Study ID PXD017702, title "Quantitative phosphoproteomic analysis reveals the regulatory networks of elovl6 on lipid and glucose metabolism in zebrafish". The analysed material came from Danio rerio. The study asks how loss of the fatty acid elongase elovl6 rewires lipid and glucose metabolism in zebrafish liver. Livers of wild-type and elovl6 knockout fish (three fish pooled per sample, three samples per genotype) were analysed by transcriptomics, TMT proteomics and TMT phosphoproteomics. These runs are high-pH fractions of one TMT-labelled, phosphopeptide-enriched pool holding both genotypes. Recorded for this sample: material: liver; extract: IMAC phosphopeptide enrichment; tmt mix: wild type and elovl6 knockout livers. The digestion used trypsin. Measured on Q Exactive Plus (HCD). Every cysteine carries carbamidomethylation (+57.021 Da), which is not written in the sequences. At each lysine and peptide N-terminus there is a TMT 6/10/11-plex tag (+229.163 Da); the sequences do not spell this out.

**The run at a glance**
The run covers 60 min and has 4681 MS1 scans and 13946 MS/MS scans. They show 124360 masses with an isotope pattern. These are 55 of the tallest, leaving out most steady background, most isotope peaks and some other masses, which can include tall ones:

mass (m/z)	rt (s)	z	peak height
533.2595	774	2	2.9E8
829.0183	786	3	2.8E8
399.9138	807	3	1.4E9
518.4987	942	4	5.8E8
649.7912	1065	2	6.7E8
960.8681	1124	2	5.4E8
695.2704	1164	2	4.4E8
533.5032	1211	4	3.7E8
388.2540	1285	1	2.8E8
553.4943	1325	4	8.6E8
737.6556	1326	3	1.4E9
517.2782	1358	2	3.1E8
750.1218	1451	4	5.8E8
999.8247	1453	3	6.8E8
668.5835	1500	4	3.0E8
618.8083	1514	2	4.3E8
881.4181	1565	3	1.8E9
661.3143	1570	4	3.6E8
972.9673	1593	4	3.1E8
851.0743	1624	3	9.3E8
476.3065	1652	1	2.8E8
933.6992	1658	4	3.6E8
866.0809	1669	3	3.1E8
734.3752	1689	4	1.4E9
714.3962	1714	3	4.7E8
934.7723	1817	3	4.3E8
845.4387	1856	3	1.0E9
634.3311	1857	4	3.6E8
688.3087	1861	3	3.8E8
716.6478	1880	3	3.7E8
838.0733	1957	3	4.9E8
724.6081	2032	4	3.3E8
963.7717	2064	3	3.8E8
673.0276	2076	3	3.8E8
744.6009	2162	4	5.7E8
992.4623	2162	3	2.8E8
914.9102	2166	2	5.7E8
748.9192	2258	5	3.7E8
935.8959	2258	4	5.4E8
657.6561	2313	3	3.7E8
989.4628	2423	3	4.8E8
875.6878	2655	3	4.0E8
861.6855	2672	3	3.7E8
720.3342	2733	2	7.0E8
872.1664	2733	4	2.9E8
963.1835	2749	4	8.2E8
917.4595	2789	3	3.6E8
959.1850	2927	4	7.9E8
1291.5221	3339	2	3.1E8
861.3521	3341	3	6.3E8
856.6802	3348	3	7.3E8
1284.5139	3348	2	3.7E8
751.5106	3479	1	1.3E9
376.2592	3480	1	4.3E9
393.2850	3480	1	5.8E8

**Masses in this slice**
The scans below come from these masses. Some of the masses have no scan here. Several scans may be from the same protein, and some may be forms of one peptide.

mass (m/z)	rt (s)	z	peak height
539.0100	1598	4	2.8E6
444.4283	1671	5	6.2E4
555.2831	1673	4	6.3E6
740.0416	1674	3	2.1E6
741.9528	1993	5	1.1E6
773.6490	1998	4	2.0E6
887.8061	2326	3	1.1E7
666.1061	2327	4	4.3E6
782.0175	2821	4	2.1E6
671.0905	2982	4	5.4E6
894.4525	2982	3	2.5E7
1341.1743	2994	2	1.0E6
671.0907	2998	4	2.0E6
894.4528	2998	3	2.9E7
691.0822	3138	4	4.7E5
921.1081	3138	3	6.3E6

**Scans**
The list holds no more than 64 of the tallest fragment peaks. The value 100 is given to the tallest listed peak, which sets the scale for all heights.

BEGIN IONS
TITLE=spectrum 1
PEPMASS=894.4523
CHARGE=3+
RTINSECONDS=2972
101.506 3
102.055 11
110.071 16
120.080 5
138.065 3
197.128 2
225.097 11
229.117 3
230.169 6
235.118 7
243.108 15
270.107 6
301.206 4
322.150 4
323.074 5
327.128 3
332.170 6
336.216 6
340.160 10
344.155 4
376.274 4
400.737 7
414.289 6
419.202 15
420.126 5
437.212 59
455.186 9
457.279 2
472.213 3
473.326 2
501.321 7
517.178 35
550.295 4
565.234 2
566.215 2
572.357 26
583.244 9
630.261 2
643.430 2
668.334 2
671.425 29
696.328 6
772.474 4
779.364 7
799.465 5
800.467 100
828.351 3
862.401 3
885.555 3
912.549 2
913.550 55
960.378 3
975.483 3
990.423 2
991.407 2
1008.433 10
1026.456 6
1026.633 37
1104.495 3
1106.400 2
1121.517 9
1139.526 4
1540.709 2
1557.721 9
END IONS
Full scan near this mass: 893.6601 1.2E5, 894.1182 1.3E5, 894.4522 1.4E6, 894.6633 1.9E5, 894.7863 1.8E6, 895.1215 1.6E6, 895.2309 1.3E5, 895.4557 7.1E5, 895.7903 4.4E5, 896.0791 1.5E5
Suggested sequence: ALSAVEILPGDGQQLS(ph)QDLPPHS [almost certain]
Fragment ions:
mz,ion
102.055,Imm-E
110.071,Imm-H
225.097,y2-H2O
229.117,VE internal
230.169,intact tag
235.118,PH internal
243.108,y2
270.107,PGD internal
301.206,b1
322.150,y3-H2O
327.128,PGDG internal
332.170,PPH internal
340.160,y3
414.289,b2
419.202,y4-H2O
437.212,y4
455.186,PGDGQ internal
473.326,a3
501.321,b3
550.295,y5
572.357,b4
583.244,PGDGQQ internal
643.430,a5
671.425,b5
772.474,a6
779.364,y15-H3PO4++
800.467,b6
828.351,y15++
862.401,y8-H3PO4
885.555,a7
913.550,b7
960.378,y8
975.483,y9-H3PO4
1026.633,b8
1557.721,y15-H3PO4

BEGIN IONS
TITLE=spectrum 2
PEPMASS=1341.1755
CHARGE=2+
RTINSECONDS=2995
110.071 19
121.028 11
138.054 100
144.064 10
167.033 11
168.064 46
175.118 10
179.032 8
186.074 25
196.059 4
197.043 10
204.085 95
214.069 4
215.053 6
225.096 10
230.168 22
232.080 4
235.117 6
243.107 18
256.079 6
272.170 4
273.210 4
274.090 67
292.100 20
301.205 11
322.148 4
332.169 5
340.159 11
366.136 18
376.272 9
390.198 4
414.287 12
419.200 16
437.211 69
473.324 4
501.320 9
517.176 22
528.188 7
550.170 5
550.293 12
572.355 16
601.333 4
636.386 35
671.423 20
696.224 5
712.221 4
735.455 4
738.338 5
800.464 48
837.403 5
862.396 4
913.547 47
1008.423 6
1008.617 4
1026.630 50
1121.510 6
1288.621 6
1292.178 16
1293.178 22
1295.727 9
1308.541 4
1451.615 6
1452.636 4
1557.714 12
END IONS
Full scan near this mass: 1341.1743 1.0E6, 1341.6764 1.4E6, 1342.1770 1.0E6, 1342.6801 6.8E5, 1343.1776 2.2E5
Same neutral mass as scan 1, at another charge and at about the same time. Recurring here: scan 1's b5, b6, b7, b8, y2, y3, y4 and y5.
Suggested sequence: ALSAVEILPGDGQQLS(ph)QDLPPHS [almost certain]
Fragment ions:
mz,ion
110.071,Imm-H
225.096,y2-H2O
230.168,intact tag
243.107,y2
273.210,a1
301.205,b1
322.148,y3-H2O
332.169,PPH internal
340.159,y3
414.287,b2
419.200,y4-H2O
437.211,y4
473.324,a3
501.320,b3
550.293,y5
572.355,b4
671.423,b5
800.464,b6
862.396,y8-H3PO4
913.547,b7
1008.617,b8-H2O
1026.630,b8
1288.621,y12-H3PO4
1292.178,p-H3PO4++
1295.727,b11
1557.714,y15-H3PO4

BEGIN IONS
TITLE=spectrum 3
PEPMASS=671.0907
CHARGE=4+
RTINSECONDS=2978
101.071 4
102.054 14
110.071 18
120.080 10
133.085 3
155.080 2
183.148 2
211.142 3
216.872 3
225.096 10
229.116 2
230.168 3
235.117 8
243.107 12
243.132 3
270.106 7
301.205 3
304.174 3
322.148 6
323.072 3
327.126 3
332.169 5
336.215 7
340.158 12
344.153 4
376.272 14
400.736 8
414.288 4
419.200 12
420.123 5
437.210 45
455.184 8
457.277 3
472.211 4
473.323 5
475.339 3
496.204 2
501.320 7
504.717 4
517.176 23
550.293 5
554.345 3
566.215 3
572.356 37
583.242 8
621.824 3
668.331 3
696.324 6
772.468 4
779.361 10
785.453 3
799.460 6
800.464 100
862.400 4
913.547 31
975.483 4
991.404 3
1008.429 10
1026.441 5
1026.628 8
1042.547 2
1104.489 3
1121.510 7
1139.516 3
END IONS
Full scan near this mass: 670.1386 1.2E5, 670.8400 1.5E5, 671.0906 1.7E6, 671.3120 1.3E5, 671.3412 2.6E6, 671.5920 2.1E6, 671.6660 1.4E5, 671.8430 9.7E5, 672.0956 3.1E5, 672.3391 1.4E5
Same neutral mass as scan 1, in a different charge state and at about the same time. The peaks in common include scan 1's b4, b6, b7, b8, y2, y3, y4 and y5.
Suggested sequence: ALSAVEILPGDGQQLS(ph)QDLPPHS [almost certain]
Fragment ions:
mz,ion
101.071,Imm-Q
102.054,Imm-E
110.071,Imm-H
155.080,PG internal
183.148,LP-CO internal
211.142,LP internal
225.096,y2-H2O
229.116,VE internal
230.168,intact tag
235.117,PH internal
243.107,y2
243.132,EI internal
270.106,PGD internal
301.205,b1
322.148,y3-H2O
327.126,PGDG internal
332.169,PPH internal
340.158,y3
414.288,b2
419.200,y4-H2O
437.210,y4
455.184,PGDGQ internal
473.323,a3
501.320,b3
550.293,y5
554.345,b4-H2O
572.356,b4
583.242,PGDGQQ internal
772.468,a6
779.361,y15-H3PO4++
800.464,b6
862.400,y8-H3PO4
913.547,b7
975.483,y9-H3PO4
1026.628,b8

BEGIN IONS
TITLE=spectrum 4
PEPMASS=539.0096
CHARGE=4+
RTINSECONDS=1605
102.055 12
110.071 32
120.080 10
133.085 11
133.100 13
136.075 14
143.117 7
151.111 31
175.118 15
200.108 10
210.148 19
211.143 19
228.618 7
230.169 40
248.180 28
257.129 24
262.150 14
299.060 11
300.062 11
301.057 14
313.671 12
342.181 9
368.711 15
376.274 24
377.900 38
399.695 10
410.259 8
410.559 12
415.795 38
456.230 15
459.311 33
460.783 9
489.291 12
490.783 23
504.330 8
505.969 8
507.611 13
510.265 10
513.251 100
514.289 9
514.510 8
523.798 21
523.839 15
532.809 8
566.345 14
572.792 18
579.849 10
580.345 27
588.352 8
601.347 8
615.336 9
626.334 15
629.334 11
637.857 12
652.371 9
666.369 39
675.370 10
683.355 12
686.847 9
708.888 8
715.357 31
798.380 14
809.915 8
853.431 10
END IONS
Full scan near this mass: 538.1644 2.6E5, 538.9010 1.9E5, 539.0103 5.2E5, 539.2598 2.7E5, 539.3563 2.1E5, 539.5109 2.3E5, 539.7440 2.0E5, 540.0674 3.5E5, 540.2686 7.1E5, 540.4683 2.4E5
Suggested sequence: KYS(ph)T(ph)GSLN(deam)GLGGHSR [highly likely]
Fragment ions:
mz,ion
110.071,Imm-H
136.075,Imm-Y
175.118,y1
200.108,y3++
228.618,y4++
230.169,intact tag
257.129,y5++
262.150,y2
313.671,y6++
342.181,y7++
399.695,y8++
410.259,b3-H3PO4++
456.230,y4
513.251,y5
514.510,p-H3PO4++++
572.792,b6-H3PO4++
626.334,y6
629.334,b7-H3PO4++
683.355,y7
686.847,b8-H3PO4++
715.357,b9-H3PO4++
798.380,y8

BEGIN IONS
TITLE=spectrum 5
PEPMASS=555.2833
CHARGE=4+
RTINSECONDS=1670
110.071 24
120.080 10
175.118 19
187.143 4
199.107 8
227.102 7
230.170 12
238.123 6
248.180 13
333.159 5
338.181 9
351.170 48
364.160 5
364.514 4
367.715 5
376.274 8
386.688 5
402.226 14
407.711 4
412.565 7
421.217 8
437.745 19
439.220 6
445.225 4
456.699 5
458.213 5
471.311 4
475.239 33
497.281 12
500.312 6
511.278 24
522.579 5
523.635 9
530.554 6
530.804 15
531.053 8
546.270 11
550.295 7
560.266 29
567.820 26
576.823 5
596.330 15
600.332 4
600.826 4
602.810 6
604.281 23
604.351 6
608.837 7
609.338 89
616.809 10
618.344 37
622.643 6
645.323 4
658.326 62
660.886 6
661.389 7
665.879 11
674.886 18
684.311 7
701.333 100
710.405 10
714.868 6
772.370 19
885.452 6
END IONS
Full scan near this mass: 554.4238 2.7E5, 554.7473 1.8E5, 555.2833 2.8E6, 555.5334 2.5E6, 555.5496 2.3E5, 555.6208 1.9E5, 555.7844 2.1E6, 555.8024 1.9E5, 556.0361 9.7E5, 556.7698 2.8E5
Suggested sequence: NRPHS(ph)AFLTLAPEHYR [almost certain]
Fragment ions:
mz,ion
110.071,Imm-H
120.080,Imm-F
175.118,y1
199.107,PE-CO internal
227.102,PE internal
230.170,intact tag
238.123,y3++
338.181,y2
351.170,y5++
364.160,PEH internal
367.715,b4++
386.688,y6++
402.226,b5-H3PO4++
437.745,b6-H3PO4++
445.225,b9+++
458.213,y3-NH3
475.239,y3
500.312,b2
511.278,b7-H3PO4++
550.295,y9++
560.266,b7++
567.820,b8-H3PO4++
604.281,y4
616.809,b8++
618.344,b9-H3PO4++
658.326,b9-H2O++
674.886,b10-H3PO4++
684.311,y5-NH3
701.333,y5
710.405,b11-H3PO4++
714.868,b10-H2O++
772.370,y6
885.452,y7

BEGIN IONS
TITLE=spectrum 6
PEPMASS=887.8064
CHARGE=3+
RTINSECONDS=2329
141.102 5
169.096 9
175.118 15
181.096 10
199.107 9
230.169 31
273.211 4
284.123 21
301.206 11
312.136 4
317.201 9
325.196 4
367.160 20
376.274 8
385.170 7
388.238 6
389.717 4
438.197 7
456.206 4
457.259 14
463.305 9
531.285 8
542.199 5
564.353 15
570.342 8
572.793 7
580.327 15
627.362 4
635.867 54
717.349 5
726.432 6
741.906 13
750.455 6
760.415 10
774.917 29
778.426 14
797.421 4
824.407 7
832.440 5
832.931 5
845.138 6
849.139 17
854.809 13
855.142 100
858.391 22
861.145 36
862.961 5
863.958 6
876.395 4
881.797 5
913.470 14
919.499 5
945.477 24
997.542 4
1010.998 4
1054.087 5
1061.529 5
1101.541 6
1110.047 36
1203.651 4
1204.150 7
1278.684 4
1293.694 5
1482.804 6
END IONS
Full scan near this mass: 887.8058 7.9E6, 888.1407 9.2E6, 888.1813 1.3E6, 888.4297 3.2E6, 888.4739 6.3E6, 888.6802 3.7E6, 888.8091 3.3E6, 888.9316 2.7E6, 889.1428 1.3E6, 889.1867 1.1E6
Suggested sequence: ASS(ph)LGVLNQPDKPVGELNER [highly likely]
Fragment ions:
mz,ion
175.118,y1
230.169,intact tag
273.211,a1
301.206,b1
388.238,b2
457.259,b3-H3PO4
531.285,y4
570.342,b4-H3PO4
627.362,b5-H3PO4
635.867,y9++
717.349,y6
726.432,b6-H3PO4
741.906,y11++
797.421,y12-NH3++
824.407,b6
855.142,p-H3PO4+++
862.961,y13++
881.797,p-H2O+++
913.470,y8
919.499,y14++
997.542,y16++
1054.087,y17++
1293.694,b11-H3PO4
1482.804,y11

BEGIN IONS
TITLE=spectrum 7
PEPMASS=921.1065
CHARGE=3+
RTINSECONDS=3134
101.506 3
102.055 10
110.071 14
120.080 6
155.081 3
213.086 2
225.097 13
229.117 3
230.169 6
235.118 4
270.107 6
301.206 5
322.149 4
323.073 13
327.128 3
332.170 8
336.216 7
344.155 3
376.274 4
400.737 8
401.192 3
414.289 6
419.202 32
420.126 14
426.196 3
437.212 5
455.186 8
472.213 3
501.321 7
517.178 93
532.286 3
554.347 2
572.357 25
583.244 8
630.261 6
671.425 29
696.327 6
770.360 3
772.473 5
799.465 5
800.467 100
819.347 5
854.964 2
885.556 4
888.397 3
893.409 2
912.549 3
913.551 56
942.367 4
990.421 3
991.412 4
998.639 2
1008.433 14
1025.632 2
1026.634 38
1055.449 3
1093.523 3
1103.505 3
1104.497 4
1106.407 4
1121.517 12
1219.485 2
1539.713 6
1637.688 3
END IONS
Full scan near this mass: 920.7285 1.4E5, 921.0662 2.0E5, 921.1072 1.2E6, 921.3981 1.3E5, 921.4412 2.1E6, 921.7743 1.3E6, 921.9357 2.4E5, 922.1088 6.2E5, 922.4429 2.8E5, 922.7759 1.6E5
Compared with scan 2, the neutral mass is about 79.96 Da heavier. The peaks in common include scan 2's b1, b2, b3, b4, b5, b6, b7 and b8. Moved by the same mass: scan 2's y2 to 323.073, y3 to 420.126, y4 to 517.178, y5 to 630.261.
Suggested sequence: ALSAVEILPGDGQQLS(ph)QDLPPHS(ph) [almost certain]
Fragment ions:
mz,ion
102.055,Imm-E
110.071,Imm-H
155.081,PG internal
225.097,y2-H3PO4
229.117,VE internal
230.169,intact tag
235.118,PH internal
270.107,PGD internal
301.206,b1
322.149,y3-H3PO4
323.073,y2
327.128,PGDG internal
332.170,PPH internal
414.289,b2
419.202,y4-H3PO4
420.126,y3
455.186,PGDGQ internal
501.321,b3
517.178,y4
532.286,y5-H3PO4
554.347,b4-H2O
572.357,b4
583.244,PGDGQQ internal
630.261,y5
671.425,b5
772.473,a6
800.467,b6
819.347,y15-H3PO4++
885.556,a7
913.551,b7
942.367,y8-H3PO4
998.639,a8
1026.634,b8
1055.449,y9-H3PO4
1637.688,y15-H3PO4

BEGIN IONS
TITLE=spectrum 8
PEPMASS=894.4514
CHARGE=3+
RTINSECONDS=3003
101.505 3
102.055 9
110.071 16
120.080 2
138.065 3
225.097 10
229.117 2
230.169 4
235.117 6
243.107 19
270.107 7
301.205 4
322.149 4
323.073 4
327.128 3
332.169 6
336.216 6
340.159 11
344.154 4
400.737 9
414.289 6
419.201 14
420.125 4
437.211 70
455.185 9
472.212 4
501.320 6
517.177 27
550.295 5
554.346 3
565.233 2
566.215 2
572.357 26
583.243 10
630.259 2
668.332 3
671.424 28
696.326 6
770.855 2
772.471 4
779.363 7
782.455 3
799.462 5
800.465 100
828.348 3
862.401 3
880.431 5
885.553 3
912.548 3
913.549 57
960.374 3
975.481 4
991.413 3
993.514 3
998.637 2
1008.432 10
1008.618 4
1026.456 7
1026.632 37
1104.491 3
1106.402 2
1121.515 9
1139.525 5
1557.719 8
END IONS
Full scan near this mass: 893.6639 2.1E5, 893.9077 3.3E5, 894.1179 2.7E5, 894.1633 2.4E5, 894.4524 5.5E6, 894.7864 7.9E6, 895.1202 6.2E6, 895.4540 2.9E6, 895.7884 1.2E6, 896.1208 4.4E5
Same neutral mass as scan 3, at another charge and at about the same time. The peaks in common include scan 3's b4, b6, b7, b8, y2, y3, y4 and y5.
Suggested sequence: ALSAVEILPGDGQQLS(ph)QDLPPHS [almost certain]
Fragment ions:
mz,ion
102.055,Imm-E
110.071,Imm-H
225.097,y2-H2O
229.117,VE internal
230.169,intact tag
235.117,PH internal
243.107,y2
270.107,PGD internal
301.205,b1
322.149,y3-H2O
327.128,PGDG internal
332.169,PPH internal
340.159,y3
414.289,b2
419.201,y4-H2O
437.211,y4
455.185,PGDGQ internal
501.320,b3
550.295,y5
554.346,b4-H2O
572.357,b4
583.243,PGDGQQ internal
671.424,b5
772.471,a6
779.363,y15-H3PO4++
782.455,b6-H2O
800.465,b6
828.348,y15++
862.401,y8-H3PO4
885.553,a7
913.549,b7
960.374,y8
975.481,y9-H3PO4
998.637,a8
1008.618,b8-H2O
1026.632,b8
1557.719,y15-H3PO4

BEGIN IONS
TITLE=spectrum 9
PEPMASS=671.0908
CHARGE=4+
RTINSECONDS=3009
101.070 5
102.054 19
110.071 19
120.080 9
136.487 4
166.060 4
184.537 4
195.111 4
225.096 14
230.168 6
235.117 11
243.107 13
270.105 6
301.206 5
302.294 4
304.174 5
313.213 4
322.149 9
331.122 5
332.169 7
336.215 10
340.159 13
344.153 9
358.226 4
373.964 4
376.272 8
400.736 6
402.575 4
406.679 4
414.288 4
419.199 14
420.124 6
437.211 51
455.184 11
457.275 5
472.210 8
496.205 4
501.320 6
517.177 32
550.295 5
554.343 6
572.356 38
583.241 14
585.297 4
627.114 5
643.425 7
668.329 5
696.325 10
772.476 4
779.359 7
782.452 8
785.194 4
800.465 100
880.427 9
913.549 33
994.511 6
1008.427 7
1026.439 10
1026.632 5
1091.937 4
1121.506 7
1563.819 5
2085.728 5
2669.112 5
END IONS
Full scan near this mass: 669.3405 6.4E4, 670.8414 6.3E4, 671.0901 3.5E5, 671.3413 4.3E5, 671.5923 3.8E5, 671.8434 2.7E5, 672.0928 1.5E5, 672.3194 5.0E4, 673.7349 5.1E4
The same precursor as scan 3. Recurring here: that scan's b4, b6, b7, b8, y2, y3, y4 and y5.
Suggested sequence: ALSAVEILPGDGQQLS(ph)QDLPPHS [almost certain]
Fragment ions:
mz,ion
101.070,Imm-Q
102.054,Imm-E
110.071,Imm-H
195.111,PP internal
225.096,y2-H2O
230.168,intact tag
235.117,PH internal
243.107,y2
270.105,PGD internal
301.206,b1
322.149,y3-H2O
332.169,PPH internal
340.159,y3
414.288,b2
419.199,y4-H2O
437.211,y4
455.184,PGDGQ internal
501.320,b3
550.295,y5
554.343,b4-H2O
572.356,b4
583.241,PGDGQQ internal
779.359,y15-H3PO4++
782.452,b6-H2O
800.465,b6
913.549,b7
1026.632,b8

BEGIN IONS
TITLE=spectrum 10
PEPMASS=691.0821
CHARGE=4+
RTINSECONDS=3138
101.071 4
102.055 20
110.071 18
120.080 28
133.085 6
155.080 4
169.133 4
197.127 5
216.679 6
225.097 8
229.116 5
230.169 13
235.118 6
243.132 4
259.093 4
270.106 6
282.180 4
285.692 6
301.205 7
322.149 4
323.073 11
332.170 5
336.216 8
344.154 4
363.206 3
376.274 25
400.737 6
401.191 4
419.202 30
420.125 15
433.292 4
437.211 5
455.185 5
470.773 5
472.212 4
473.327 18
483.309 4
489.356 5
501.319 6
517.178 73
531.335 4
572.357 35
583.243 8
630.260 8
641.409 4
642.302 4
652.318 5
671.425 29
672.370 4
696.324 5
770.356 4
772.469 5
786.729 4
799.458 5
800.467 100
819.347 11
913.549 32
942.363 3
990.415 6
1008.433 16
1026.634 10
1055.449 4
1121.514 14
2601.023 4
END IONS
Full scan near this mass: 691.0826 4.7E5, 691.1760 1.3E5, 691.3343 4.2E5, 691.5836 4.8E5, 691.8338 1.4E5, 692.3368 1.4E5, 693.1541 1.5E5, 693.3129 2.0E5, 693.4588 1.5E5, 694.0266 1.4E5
Same neutral mass as scan 7, in a different charge state and at about the same time. The peaks in common include scan 7's b5, b6, b7, b8, y2, y3, y4 and y5.
Suggested sequence: ALSAVEILPGDGQQLS(ph)QDLPPHS(ph) [almost certain]
Fragment ions:
mz,ion
101.071,Imm-Q
102.055,Imm-E
110.071,Imm-H
155.080,PG internal
225.097,y2-H3PO4
229.116,VE internal
230.169,intact tag
235.118,PH internal
243.132,EI internal
259.093,y4++
270.106,PGD internal
301.205,b1
322.149,y3-H3PO4
323.073,y2
332.170,PPH internal
419.202,y4-H3PO4
420.125,y3
455.185,PGDGQ internal
473.327,a3
483.309,b3-H2O
501.319,b3
517.178,y4
572.357,b4
583.243,PGDGQQ internal
630.260,y5
671.425,b5
772.469,a6
800.467,b6
819.347,y15-H3PO4++
913.549,b7
942.363,y8-H3PO4
1026.634,b8
1055.449,y9-H3PO4

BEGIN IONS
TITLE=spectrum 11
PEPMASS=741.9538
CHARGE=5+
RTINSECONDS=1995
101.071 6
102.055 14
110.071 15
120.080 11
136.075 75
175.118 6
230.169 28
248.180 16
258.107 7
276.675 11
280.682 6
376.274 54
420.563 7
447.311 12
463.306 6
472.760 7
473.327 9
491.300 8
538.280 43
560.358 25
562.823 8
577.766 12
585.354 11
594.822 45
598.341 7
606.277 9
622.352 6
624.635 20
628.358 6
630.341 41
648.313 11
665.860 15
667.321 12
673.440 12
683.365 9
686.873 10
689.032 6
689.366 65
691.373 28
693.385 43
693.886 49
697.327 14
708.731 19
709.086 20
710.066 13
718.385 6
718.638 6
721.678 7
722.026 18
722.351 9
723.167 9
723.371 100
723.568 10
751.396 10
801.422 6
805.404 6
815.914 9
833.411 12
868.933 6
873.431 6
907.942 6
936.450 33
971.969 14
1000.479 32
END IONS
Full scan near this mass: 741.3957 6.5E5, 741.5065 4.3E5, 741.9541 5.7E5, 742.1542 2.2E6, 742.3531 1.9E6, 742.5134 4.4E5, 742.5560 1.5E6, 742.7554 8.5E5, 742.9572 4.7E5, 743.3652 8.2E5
Suggested sequence: RPM(ox)GSLGMLAADYGAGS(ph)DEEEEEKHDK [more likely than not]; else RPMGSLGM(ox)LAADYGAGS(ph)DEEEEEKHDK [less likely]
Fragment ions, assuming the first:
mz,ion
102.055,Imm-E
110.071,Imm-H
136.075,Imm-Y
230.169,intact tag
258.107,AAD internal
376.274,y1
472.760,b7++
491.300,y2
538.280,b8++
594.822,b9++
622.352,y6++
628.358,y3
630.341,b10++
665.860,b11++
686.873,y7++
722.351,p-H3PO4^5
723.371,b12++
751.396,y8++
815.914,y9++
833.411,b14++
868.933,b15++
873.431,y10++
907.942,y11-H3PO4++
936.450,y12-H3PO4++
971.969,y13-H3PO4++
1000.479,y14-H3PO4++

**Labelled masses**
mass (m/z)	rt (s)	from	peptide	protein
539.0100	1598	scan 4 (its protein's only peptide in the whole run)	KYS(ph)T(ph)GSLN(deam)GLGGHSR	phldb2a (rests on one peptide)
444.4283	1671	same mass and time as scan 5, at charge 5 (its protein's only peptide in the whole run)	NRPHS(ph)AFLTLAPEHYR	slc6a16a (rests on one peptide)
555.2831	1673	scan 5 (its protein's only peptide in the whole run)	NRPHS(ph)AFLTLAPEHYR	slc6a16a (rests on one peptide)
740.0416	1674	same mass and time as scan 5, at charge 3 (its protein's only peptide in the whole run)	NRPHS(ph)AFLTLAPEHYR	slc6a16a (rests on one peptide)
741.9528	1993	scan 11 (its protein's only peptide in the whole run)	RPM(ox)GSLGMLAADYGAGS(ph)DEEEEEKHDK (site uncertain)	rbm6 (rests on one peptide)
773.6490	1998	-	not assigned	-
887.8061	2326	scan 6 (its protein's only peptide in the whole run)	ASS(ph)LGVLNQPDKPVGELNER	klc1a (rests on one peptide)
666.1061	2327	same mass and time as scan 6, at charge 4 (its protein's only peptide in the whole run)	ASS(ph)LGVLNQPDKPVGELNER	klc1a (rests on one peptide)
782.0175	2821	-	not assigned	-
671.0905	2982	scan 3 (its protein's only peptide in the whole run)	ALSAVEILPGDGQQLS(ph)QDLPPHS	nucb2b (rests on one peptide)
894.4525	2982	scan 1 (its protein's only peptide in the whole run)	ALSAVEILPGDGQQLS(ph)QDLPPHS	nucb2b (rests on one peptide)
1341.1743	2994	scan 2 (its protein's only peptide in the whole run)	ALSAVEILPGDGQQLS(ph)QDLPPHS	nucb2b (rests on one peptide)
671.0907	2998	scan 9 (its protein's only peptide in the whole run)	ALSAVEILPGDGQQLS(ph)QDLPPHS	nucb2b (rests on one peptide)
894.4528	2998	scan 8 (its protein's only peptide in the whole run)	ALSAVEILPGDGQQLS(ph)QDLPPHS	nucb2b (rests on one peptide)
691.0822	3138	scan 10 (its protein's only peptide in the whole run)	ALSAVEILPGDGQQLS(ph)QDLPPHS(ph)	nucb2b (rests on one peptide)
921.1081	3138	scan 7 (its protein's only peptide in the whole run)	ALSAVEILPGDGQQLS(ph)QDLPPHS(ph)	nucb2b (rests on one peptide)